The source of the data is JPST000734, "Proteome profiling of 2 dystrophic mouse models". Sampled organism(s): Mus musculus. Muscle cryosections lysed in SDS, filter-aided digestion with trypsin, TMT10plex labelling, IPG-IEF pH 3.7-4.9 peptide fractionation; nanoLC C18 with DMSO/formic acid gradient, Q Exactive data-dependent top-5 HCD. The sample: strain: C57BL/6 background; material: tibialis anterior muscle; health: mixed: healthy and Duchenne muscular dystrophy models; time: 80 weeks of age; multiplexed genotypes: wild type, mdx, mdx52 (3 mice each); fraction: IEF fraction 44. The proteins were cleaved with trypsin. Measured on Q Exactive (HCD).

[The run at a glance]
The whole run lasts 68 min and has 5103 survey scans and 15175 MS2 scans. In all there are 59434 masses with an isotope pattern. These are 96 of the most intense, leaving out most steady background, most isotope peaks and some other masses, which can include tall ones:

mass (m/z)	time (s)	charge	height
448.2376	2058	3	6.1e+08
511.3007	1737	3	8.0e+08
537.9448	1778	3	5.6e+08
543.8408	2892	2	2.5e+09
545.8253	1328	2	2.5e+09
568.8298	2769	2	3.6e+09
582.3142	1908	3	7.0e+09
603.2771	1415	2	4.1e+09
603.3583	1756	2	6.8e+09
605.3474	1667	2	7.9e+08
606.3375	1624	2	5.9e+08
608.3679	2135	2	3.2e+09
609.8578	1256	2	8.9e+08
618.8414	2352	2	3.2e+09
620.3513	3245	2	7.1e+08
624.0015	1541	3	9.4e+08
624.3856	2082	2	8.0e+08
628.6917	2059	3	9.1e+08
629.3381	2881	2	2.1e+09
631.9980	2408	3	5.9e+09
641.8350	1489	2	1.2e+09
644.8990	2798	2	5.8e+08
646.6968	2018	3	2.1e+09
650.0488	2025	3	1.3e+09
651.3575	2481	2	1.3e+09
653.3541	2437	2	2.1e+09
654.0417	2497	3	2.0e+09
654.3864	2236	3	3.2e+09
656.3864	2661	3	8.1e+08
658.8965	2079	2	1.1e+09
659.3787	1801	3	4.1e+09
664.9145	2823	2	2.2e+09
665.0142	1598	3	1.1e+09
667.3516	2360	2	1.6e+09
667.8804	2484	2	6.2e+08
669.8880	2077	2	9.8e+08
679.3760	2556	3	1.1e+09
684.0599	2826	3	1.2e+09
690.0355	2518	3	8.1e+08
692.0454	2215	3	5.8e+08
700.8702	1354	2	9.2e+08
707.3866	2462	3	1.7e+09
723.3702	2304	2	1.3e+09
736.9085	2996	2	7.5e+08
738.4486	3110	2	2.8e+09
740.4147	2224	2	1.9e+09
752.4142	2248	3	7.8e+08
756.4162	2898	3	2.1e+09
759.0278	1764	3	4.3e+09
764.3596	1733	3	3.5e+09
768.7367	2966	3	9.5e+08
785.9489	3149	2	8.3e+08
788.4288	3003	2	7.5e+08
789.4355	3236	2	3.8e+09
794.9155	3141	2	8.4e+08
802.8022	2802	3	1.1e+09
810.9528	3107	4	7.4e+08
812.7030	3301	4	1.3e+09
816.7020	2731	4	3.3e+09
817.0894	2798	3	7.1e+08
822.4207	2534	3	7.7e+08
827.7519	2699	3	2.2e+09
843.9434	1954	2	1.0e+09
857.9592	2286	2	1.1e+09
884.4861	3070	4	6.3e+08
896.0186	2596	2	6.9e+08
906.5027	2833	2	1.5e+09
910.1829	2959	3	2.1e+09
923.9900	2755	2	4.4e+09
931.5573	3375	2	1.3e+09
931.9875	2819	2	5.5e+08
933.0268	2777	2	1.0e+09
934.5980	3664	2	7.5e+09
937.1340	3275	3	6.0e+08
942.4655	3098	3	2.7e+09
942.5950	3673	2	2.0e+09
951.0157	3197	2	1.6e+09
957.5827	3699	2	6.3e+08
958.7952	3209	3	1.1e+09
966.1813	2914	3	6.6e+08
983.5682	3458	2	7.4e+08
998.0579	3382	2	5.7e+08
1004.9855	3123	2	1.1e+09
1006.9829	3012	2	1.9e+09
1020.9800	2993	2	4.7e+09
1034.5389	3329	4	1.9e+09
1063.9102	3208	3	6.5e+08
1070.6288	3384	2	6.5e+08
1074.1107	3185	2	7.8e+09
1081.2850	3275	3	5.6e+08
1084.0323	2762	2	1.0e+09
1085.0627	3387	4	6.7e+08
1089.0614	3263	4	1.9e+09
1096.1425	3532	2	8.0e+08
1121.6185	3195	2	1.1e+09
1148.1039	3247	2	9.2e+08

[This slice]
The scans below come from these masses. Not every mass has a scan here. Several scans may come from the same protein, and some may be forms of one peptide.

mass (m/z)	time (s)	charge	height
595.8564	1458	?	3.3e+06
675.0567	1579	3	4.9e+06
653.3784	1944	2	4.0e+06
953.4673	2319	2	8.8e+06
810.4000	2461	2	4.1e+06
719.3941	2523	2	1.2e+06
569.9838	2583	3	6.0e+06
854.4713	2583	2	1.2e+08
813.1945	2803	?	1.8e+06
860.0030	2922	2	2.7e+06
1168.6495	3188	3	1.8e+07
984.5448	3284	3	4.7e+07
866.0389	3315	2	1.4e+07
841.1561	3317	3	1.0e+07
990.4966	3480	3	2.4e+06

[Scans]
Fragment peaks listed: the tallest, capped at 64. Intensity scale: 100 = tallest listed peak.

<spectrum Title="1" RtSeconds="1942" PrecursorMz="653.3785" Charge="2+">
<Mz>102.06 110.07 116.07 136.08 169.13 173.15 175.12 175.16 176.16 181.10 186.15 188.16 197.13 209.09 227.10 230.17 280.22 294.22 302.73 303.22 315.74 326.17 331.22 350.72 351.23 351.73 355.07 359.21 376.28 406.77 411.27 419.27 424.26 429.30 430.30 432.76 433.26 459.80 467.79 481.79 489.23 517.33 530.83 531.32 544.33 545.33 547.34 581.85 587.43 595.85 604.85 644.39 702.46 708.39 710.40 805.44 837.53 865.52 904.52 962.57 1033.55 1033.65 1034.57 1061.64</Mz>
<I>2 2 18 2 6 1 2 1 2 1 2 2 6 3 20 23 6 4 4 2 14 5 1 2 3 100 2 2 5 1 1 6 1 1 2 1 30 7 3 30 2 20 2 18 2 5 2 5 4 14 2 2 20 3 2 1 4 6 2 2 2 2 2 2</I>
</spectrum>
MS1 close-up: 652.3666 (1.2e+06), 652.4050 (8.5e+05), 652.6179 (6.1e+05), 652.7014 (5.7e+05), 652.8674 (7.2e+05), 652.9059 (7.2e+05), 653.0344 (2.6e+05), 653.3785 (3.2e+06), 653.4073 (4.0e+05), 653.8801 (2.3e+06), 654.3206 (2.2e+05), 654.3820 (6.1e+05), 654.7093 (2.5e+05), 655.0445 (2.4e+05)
What each peak is:
y1 +P: 116.07
b1 +[TMT6plex]-K[TMT6plex]: 587.43
b2 +D: 702.46
b3 +Y: 865.52
b4 +P: 962.57
b4²⁺: 481.79
b5 +V: 1061.64
b5²⁺: 531.32
b6²⁺ +E: 595.85
y2-H2O: 227.10
y3-H2O: 326.17
a3: 837.53
a5: 1033.65
internal YPVE: 489.23
imm. E: 102.06
imm. Y: 136.08
intact tag: 230.17
Top candidate: [TMT6plex]-K[TMT6plex]DYPVEP (prob. 95%)

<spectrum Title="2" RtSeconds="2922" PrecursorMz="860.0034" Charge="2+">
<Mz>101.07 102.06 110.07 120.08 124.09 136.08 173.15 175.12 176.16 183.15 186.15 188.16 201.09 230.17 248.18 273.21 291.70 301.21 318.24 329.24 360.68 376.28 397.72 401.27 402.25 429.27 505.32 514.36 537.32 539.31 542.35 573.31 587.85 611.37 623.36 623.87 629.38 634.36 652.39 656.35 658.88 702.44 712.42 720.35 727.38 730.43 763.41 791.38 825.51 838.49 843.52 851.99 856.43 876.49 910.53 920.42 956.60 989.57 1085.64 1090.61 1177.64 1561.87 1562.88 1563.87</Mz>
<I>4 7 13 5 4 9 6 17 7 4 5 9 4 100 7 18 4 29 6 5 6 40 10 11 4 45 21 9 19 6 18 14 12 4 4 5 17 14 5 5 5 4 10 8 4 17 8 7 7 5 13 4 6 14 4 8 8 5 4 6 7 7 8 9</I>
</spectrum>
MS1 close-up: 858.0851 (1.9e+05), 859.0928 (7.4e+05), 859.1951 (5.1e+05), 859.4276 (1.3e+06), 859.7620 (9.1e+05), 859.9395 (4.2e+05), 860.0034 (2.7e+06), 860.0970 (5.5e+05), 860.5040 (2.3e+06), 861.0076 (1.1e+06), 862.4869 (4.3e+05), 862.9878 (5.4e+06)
What each peak is:
y1 +K[TMT6plex]: 376.28
y2 +E: 505.32
y3 +E: 634.36
y4 +E: 763.41
y5 +L: 876.49
y6 +I: 989.57
y7 +T: 1090.61
y8 +S: 1177.64
b1 +[TMT6plex]-A: 301.21
b2 +Q: 429.27
b3 +L: 542.35
b4 +S: 629.38
b5 +T: 730.43
b6 +I: 843.52
b7 +L: 956.60
b8 +E: 1085.64
b4-H2O: 611.37
b5-H2O: 712.42
b6-H2O: 825.51
a1: 273.21
a2: 401.27
a3: 514.36
a5: 702.44
imm. Q: 101.07
imm. E: 102.06
intact tag: 230.17
Top candidate: [TMT6plex]-AQLSTILEEEK[TMT6plex] (prob. 99%)

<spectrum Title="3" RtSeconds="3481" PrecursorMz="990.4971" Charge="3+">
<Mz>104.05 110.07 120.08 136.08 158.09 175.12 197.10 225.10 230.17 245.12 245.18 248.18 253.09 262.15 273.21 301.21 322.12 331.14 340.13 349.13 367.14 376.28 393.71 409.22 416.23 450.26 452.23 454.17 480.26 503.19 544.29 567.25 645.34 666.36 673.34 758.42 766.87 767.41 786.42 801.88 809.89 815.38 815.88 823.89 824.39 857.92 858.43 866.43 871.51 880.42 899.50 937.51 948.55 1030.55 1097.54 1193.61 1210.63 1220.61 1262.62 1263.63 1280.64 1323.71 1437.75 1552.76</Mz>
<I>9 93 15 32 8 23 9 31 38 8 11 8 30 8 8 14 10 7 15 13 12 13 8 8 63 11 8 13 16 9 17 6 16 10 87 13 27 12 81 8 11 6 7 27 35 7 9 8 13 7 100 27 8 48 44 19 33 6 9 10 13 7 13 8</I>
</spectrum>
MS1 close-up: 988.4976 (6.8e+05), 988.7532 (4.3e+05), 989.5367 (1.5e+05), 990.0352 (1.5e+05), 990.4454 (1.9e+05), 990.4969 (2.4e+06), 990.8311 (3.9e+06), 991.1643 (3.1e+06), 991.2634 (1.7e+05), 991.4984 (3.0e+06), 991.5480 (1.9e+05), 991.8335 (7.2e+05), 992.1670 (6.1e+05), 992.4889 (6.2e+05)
What each peak is:
y1 +R: 175.12
y2 +S: 262.15
y3 +F: 409.22
y4 +A: 480.26
y6 +SV: 666.36
y7 +T: 767.41
y9 +GI: 937.51
y10 +C[Carbamidomethyl]: 1097.54
y11 +I: 1210.63
y12 +I: 1323.71
y13 +N: 1437.75
b1 +[TMT6plex]-A: 301.21
b2 +D: 416.23
b3 +Q: 544.29
b4 +E: 673.34
b5 +L: 786.42
b6 +L: 899.50
b7 +M: 1030.55
b8 +Y: 1193.61
b9 +S: 1280.64
b11²⁺ +HD: 766.87
b12²⁺ +N: 823.89
y1-NH3: 158.09
y2-NH3: 245.12
b9-H2O: 1262.62
b12-NH3²⁺: 815.38
a1: 273.21
a4: 645.34
a5: 758.42
a6: 871.51
internal SH-CO: 197.10
internal SH: 225.10
internal HD: 253.09
internal SHD-H2O: 322.12
internal IC[Carbamidomethyl]G: 331.14
internal SHD: 340.13
internal HDN: 367.14
internal SHDN: 454.17
internal YSHD: 503.19
imm. M: 104.05
imm. H: 110.07
imm. F: 120.08
imm. Y: 136.08
intact tag: 230.17
b12-NH3²⁺ 13C: 815.88
b12²⁺ 13C: 824.39
b9-H2O 13C: 1263.63
Top candidate: [TMT6plex]-ADQELLMYSHDNIIC[Carbamidomethyl]GITSVAFSR (prob. 99%)

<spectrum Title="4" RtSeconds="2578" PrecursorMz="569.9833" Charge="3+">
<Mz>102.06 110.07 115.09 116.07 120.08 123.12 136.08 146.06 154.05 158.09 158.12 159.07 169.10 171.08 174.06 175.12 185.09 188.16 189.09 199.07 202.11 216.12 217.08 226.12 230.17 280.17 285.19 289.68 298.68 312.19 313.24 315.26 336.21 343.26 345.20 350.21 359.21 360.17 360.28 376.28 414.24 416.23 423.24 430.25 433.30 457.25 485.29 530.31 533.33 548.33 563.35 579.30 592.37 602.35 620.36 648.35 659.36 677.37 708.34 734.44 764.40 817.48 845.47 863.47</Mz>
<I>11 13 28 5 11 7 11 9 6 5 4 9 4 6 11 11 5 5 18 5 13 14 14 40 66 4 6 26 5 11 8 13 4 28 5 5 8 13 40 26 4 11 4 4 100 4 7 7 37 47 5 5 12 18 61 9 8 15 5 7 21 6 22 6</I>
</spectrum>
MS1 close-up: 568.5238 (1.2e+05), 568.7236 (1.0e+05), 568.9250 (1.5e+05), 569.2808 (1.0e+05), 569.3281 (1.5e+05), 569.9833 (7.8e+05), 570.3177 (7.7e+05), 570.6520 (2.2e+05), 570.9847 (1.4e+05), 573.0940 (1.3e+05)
What each peak is:
y1 +K[TMT6plex]: 376.28
y2 +G: 433.30
y3 +D: 548.33
y4 +E: 677.37
y5 +S: 764.40
y6 +V: 863.47
b1 +[TMT6plex]-L: 343.26
b2 +W[Trp->Kynurenin]: 533.33
b3 +S: 620.36
b5 +PQ: 845.47
y3-H2O: 530.31
y4-H2O: 659.36
b3-H2O: 602.35
a1: 315.26
a3: 592.37
a5: 817.48
internal SP: 185.09
internal SE-CO: 189.09
internal SE-H2O: 199.07
internal SE: 217.08
internal PQ: 226.12
imm. E: 102.06
intact tag: 230.17
Top candidate: [TMT6plex]-LW[Trp->Kynurenin]SPQVSEDGK[TMT6plex] (prob. 90%)

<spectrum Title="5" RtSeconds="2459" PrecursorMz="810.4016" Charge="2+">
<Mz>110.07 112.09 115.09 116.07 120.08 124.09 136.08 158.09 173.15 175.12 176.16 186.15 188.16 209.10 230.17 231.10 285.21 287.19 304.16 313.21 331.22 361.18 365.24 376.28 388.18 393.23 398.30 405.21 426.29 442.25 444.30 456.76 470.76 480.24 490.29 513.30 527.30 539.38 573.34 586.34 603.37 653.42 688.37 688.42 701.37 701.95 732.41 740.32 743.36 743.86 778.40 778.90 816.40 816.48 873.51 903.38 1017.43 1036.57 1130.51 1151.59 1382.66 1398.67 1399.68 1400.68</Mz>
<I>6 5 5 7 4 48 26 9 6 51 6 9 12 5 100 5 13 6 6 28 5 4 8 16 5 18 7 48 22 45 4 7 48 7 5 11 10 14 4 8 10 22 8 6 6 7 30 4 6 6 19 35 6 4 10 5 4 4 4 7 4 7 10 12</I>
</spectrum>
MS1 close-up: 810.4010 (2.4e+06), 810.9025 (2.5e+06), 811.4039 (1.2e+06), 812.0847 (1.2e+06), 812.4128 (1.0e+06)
What each peak is:
y1 +R: 175.12
y2 +E: 304.16
y3 +T: 405.21
y6 +GYD: 740.32
y7 +Y: 903.38
y8 +N: 1017.43
y9 +L: 1130.51
b2 +[TMT6plex]-M[Oxidation]L: 490.29
b3 +L: 603.37
y1-NH3: 158.09
y3-NH3: 388.18
b2-CH4SO: 426.29
b3-CH4SO: 539.38
b4-CH4SO: 653.42
b5-CH4SO: 816.48
b6-CH4SO: 873.51
b7-CH4SO: 1036.57
b8-CH4SO: 1151.59
prec-CH4SO²⁺: 778.40
imm. R-NH3: 112.09
imm. Y: 136.08
intact tag: 230.17
prec-CH4SO²⁺ 13C: 778.90
Top candidate: [TMT6plex]-M[Oxidation]LLNYGYDTER (prob. 99%)

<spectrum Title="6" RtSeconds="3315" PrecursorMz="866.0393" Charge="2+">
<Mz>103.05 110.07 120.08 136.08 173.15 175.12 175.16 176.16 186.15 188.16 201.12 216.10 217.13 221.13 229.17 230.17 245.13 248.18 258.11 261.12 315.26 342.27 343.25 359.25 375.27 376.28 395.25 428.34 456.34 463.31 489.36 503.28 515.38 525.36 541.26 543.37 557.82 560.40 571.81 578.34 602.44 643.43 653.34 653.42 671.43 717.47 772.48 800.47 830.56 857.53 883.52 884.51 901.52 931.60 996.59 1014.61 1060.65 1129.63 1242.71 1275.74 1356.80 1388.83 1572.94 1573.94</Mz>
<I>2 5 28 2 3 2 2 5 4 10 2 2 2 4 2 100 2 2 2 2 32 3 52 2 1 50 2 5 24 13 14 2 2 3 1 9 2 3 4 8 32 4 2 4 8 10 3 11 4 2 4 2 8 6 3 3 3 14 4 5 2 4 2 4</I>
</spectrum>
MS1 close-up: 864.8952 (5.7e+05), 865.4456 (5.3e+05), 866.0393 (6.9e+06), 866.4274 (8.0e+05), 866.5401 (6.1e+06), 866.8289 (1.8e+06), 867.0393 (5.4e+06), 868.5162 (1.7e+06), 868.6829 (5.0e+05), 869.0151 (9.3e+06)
What each peak is:
y1 +K[TMT6plex]: 376.28
y2 +I: 489.36
y3 +L: 602.44
y4 +D: 717.47
y5 +I: 830.56
y6 +T: 931.60
y7 +E: 1060.65
y9 +SQ: 1275.74
y10 +I: 1388.83
b1 +[TMT6plex]-I: 343.25
b2 +I: 456.34
b3 +S: 543.37
b4 +Q: 671.43
b5 +E: 800.47
b6 +T: 901.52
b7 +I: 1014.61
b8 +D: 1129.63
b9 +L: 1242.71
y1-NH3: 359.25
b3-H2O: 525.36
b4-H2O: 653.42
b6-H2O: 883.52
b7-H2O: 996.59
a1: 315.26
a2: 428.34
a3: 515.38
a4: 643.43
a5: 772.48
prec-NH3²⁺: 857.53
internal IS: 201.12
internal SQ: 216.10
internal QE: 258.11
intact tag: 230.17
Top candidate: [TMT6plex]-IISQETIDLIK[TMT6plex] (prob. 99%)

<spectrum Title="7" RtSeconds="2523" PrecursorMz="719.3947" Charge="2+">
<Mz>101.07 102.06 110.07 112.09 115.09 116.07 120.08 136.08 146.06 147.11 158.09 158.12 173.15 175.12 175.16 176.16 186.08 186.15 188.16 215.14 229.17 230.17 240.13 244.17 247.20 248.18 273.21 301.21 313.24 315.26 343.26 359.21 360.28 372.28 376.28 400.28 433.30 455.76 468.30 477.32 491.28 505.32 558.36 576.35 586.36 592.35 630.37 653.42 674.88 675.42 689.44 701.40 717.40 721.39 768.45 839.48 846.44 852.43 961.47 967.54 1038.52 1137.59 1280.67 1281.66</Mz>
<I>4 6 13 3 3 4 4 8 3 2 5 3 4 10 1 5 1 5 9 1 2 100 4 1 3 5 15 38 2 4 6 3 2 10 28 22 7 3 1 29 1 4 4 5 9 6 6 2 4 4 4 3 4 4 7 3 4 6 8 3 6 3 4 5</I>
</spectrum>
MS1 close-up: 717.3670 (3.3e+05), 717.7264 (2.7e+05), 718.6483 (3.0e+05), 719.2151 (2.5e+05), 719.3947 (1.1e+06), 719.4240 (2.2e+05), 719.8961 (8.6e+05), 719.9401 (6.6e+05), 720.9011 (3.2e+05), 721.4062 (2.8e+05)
What each peak is:
y1 +K[TMT6plex]: 376.28
y2 +T: 477.32
y3 +D: 592.35
y4 +E: 721.39
y5 +M: 852.43
y6 +W: 1038.52
y7 +V: 1137.59
b1 +[TMT6plex]-A: 301.21
b2 +V: 400.28
b3 +W: 586.36
b4 +M: 717.40
b5 +E: 846.44
b6 +D: 961.47
a1: 273.21
a2: 372.28
a3: 558.36
imm. E: 102.06
intact tag: 230.17
Top candidate: [TMT6plex]-AVWMEDTK[TMT6plex] (prob. 99%)

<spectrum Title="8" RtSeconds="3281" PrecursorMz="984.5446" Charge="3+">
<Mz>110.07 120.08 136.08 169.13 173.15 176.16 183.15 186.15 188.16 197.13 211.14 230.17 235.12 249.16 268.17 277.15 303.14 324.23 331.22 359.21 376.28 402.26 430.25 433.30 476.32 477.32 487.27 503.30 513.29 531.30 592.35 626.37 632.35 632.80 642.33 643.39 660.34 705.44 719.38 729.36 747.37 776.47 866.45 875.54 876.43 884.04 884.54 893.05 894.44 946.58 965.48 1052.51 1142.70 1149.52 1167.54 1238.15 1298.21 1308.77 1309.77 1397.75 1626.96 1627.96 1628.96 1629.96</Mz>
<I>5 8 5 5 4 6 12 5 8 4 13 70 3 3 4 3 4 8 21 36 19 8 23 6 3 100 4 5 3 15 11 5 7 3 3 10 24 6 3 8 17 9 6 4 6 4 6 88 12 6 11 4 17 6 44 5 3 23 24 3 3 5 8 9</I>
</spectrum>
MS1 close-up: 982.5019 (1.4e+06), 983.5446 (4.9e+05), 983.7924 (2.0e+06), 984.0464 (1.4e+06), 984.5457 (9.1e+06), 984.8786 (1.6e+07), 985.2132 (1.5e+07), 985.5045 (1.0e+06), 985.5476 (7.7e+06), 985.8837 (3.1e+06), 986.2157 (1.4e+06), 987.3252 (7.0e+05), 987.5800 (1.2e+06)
What each peak is:
y1 +K[TMT6plex]: 376.28
y2 +T: 477.32
y3 +D: 592.35
y4 +L: 705.44
y5 +A: 776.47
y6 +V: 875.54
y7 +A: 946.58
y9 +PV: 1142.70
y14²⁺: 893.05
b1 +[TMT6plex]-E: 359.21
b2 +A: 430.25
b3 +T: 531.30
b4 +E: 660.34
b5 +S: 747.37
b6 +F: 894.44
b7 +A: 965.48
b8 +S: 1052.51
b9 +D: 1167.54
b21²⁺: 1238.15
y14-H2O²⁺: 884.04
y14-NH3²⁺: 884.54
b3-H2O: 513.29
b4-H2O: 642.33
b5-H2O: 729.36
b6-H2O: 876.43
b9-H2O: 1149.52
a1: 331.22
a2: 402.26
a3: 503.30
a4: 632.35
a5: 719.38
a6: 866.45
internal PV-CO: 169.13
internal PI-CO: 183.15
internal PV: 197.13
internal PI: 211.14
internal LY-CO: 249.16
internal PVA: 268.17
internal LY: 277.15
internal PIL: 324.23
internal PILYR: 643.39
imm. F: 120.08
imm. Y: 136.08
intact tag: 230.17
Top candidate: [TMT6plex]-EATESFASDPILYRPVAVALDTK[TMT6plex] (prob. 99%)

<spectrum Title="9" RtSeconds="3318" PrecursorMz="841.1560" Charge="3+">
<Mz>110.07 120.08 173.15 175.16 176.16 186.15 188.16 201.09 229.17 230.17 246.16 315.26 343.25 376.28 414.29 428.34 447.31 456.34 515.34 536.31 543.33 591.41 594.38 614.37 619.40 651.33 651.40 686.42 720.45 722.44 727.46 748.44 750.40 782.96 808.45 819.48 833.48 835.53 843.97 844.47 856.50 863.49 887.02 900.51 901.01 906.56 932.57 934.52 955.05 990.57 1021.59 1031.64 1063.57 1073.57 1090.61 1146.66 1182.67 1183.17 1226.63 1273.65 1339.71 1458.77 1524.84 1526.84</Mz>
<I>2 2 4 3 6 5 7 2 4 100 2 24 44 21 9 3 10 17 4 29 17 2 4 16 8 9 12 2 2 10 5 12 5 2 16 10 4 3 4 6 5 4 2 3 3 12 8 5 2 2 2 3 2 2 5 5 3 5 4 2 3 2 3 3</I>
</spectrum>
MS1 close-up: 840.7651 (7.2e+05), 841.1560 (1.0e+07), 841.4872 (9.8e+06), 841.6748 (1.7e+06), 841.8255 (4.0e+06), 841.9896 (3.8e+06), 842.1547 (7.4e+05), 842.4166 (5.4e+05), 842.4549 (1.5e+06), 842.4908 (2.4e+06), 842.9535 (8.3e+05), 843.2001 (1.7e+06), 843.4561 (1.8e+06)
What each peak is:
y1 +K[TMT6plex]: 376.28
y2 +A: 447.31
y3 +F: 594.38
y4 +G: 651.40
y5 +A: 722.44
y6 +L: 835.53
y7 +A: 906.56
y8 +D: 1021.59
y11²⁺ +GK[TMT6plex]E: 782.96
y12²⁺ +T: 833.48
b1 +[TMT6plex]-I: 343.25
b2 +A: 414.29
b3 +E: 543.33
b4 +A: 614.37
b5 +I: 727.46
b6 +E: 856.50
b9²⁺ +TGK[TMT6plex]: 686.42
b11²⁺ +ED: 808.45
b12²⁺ +A: 843.97
b13²⁺ +L: 900.51
a1: 315.26
a3: 515.34
internal AE: 201.09
imm. F: 120.08
intact tag: 230.17
b12²⁺ 13C: 844.47
b13²⁺ 13C: 901.01
Top candidate: [TMT6plex]-IAEAIETGK[TMT6plex]EDALAGFAK[TMT6plex] (prob. 99%)

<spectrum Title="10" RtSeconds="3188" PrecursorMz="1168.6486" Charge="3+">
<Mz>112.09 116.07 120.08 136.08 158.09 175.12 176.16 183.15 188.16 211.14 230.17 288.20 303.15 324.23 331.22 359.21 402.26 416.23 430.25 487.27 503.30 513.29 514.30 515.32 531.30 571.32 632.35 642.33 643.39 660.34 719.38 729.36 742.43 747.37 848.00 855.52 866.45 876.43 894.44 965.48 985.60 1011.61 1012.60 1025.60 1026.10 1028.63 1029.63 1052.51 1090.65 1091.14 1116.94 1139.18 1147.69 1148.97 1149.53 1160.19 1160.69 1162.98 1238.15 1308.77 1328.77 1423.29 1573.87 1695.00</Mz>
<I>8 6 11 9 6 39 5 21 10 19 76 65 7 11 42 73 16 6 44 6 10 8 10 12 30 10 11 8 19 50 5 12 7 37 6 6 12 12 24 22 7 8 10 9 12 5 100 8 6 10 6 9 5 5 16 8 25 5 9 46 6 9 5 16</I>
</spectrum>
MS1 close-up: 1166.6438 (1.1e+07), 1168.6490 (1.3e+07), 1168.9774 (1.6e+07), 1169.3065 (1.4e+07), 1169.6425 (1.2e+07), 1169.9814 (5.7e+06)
Relative to scan 8, this peptide measures about 552.31 Da heavier. The peaks in common include that scan's b2, b3, b4, b5, b6, b7, b8 and b21²⁺. Shifted by that mass: scan 8's y2 to 1029.63 (y7 here), y5 to 1328.77 (y10 here), y9 to 1695.00 (y14 here).
What each peak is:
y1 +R: 175.12
y2 +I: 288.20
y4 +PE: 514.30
y5 +G: 571.32
y7 +TK[TMT6plex]: 1029.63
y7²⁺: 515.32
y10 +ALD: 1328.77
y14: 1695.00
y14²⁺: 848.00
b1 +[TMT6plex]-E: 359.21
b2 +A: 430.25
b3 +T: 531.30
b4 +E: 660.34
b5 +S: 747.37
b6 +F: 894.44
b7 +A: 965.48
b8 +S: 1052.51
b21²⁺: 1238.15
y1-NH3: 158.09
y7-H2O: 1011.61
y7-NH3: 1012.60
y19-H2O²⁺: 1160.19
y19-NH3²⁺: 1160.69
b3-H2O: 513.29
b4-H2O: 642.33
b5-H2O: 729.36
b6-H2O: 876.43
b9-H2O: 1149.53
a1: 331.22
a2: 402.26
a3: 503.30
a4: 632.35
a5: 719.38
a6: 866.45
prec-NH3³⁺: 1162.98
internal PI-CO: 183.15
internal PI: 211.14
internal PIL: 324.23
internal PILYR: 643.39
imm. R-NH3: 112.09
imm. F: 120.08
imm. Y: 136.08
intact tag: 230.17
Top candidate: [TMT6plex]-EATESFASDPILYRPVAVALDTK[TMT6plex]GPEIR (prob. 99%)

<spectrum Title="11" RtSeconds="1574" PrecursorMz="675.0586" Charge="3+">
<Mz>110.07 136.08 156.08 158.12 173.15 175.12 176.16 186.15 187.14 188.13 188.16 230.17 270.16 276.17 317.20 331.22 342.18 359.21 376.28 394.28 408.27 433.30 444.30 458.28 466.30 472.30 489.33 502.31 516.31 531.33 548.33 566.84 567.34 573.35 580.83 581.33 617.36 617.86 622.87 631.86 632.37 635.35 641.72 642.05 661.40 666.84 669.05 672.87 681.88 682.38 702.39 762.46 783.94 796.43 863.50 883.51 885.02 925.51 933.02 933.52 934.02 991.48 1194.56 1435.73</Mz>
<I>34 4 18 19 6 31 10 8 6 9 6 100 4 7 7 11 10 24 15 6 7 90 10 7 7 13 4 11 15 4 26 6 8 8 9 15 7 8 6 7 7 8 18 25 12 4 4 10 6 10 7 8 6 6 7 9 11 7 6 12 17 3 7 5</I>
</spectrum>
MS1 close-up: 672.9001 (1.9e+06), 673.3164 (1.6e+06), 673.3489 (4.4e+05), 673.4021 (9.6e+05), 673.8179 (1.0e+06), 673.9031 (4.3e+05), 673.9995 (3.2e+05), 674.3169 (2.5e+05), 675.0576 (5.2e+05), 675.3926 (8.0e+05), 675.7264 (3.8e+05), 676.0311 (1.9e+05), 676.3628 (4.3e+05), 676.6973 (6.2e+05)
What each peak is:
y1 +K[TMT6plex]: 376.28
y2 +G: 433.30
y3 +D: 548.33
y4 +I: 661.40
y5 +T: 762.46
y6 +T: 863.50
b1 +[TMT6plex]-K[Succinyl]: 458.28
b2²⁺ +K[TMT6plex]: 408.27
b4²⁺ +SE: 516.31
b5²⁺ +E: 580.83
b7²⁺ +TT: 681.88
b7-H2O²⁺: 672.87
prec-H2O³⁺: 669.05
intact tag: 230.17
b7²⁺ 13C: 682.38
Top candidate: [TMT6plex]-K[Succinyl]K[TMT6plex]SEETTIDGK[TMT6plex] (prob. 90%)

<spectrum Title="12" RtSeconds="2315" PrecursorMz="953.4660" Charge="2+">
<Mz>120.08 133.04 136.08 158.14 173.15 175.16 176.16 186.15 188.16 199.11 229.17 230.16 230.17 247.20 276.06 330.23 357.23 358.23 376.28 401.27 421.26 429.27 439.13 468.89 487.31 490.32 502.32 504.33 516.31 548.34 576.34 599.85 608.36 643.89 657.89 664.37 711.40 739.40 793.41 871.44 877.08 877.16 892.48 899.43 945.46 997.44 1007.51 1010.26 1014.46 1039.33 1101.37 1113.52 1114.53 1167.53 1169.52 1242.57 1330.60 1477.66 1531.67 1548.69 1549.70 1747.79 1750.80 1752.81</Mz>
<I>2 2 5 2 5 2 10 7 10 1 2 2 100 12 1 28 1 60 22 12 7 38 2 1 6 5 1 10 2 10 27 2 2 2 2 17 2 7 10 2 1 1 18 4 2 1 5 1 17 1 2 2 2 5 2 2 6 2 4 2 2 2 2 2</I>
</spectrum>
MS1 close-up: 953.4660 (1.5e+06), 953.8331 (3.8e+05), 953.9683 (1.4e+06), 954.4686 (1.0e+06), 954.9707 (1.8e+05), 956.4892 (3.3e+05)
What each peak is:
y1 +K[TMT6plex]: 376.28
y2 +Q: 504.33
y3 +C[Carbamidomethyl]: 664.37
y4 +E: 793.41
y5 +V: 892.48
y6 +D: 1007.51
y7 +C[Carbamidomethyl]: 1167.53
y8 +Y: 1330.60
y9 +F: 1477.66
b1 +[TMT6plex]-Q: 358.23
b2 +A: 429.27
b3 +F: 576.34
b4 +Y: 739.40
b5 +C[Carbamidomethyl]: 899.43
b6 +D: 1014.46
b7 +V: 1113.52
b8 +E: 1242.57
y2-NH3: 487.31
y10-NH3: 1531.67
b6-NH3: 997.44
a1: 330.23
a2: 401.27
a3: 548.34
a4: 711.40
a5: 871.44
internal C[Carbamidomethyl]D: 276.06
internal YC[Carbamidomethyl]D: 439.13
imm. F: 120.08
imm. C(cam): 133.04
imm. Y: 136.08
intact tag: 230.17
b7 13C: 1114.53
Top candidate: [TMT6plex]-QAFYC[Carbamidomethyl]DVEC[Carbamidomethyl]QK[TMT6plex] (prob. 99%)

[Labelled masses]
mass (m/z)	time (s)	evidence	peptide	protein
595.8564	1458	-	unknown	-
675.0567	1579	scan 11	[TMT6plex]-K[Succinyl]K[TMT6plex]SEETTIDGK[TMT6plex]	Trdn
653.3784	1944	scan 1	[TMT6plex]-K[TMT6plex]DYPVEP	Acot9 (or a close relative)
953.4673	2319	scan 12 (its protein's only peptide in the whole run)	[TMT6plex]-QAFYC[Carbamidomethyl]DVEC[Carbamidomethyl]QK[TMT6plex]	Smyd2 (rests on one peptide)
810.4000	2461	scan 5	[TMT6plex]-M[Oxidation]LLNYGYDTER	Asb14
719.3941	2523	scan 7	[TMT6plex]-AVWMEDTK[TMT6plex]	Acot9 (or a close relative)
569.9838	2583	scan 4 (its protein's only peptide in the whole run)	[TMT6plex]-LW[Trp->Kynurenin]SPQVSEDGK[TMT6plex]	Pdlim3 (rests on one peptide)
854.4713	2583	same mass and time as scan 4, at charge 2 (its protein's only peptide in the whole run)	[TMT6plex]-LW[Trp->Kynurenin]SPQVSEDGK[TMT6plex]	Pdlim3 (rests on one peptide)
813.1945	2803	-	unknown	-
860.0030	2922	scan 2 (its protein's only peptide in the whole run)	[TMT6plex]-AQLSTILEEEK[TMT6plex]	Ptk2 (rests on one peptide)
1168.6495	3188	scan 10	[TMT6plex]-EATESFASDPILYRPVAVALDTK[TMT6plex]GPEIR	Pkm
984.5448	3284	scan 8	[TMT6plex]-EATESFASDPILYRPVAVALDTK[TMT6plex]	Pkm
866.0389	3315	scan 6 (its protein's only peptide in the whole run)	[TMT6plex]-IISQETIDLIK[TMT6plex]	Interferon-gamma-inducible GTPase Ifgga4 protein (G3UWE2) (rests on one peptide)
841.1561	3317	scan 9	[TMT6plex]-IAEAIETGK[TMT6plex]EDALAGFAK[TMT6plex]	Asb14
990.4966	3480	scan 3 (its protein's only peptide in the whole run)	[TMT6plex]-ADQELLMYSHDNIIC[Carbamidomethyl]GITSVAFSR	Gnb2 (rests on one peptide)

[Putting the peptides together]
- Scans 1 and 7: 2 peptides of Acyl-coenzyme A thioesterase 9, mitochondrial (Acot9, Q9R0X4). These scans cover residues 285-292 and 433-439 of its 439 residues. Each could also come from a close relative.
- Scans 5 and 9: 2 peptides of Ankyrin repeat and SOCS box protein 14 (Asb14, Q8C6Y6). These scans cover residues 53-70 and 439-449 of its 587 residues.
- Scans 8 and 10: 2 peptides of Pyruvate kinase PKM (Pkm, P52480). These scans cover residues 93-120 of its 531 residues.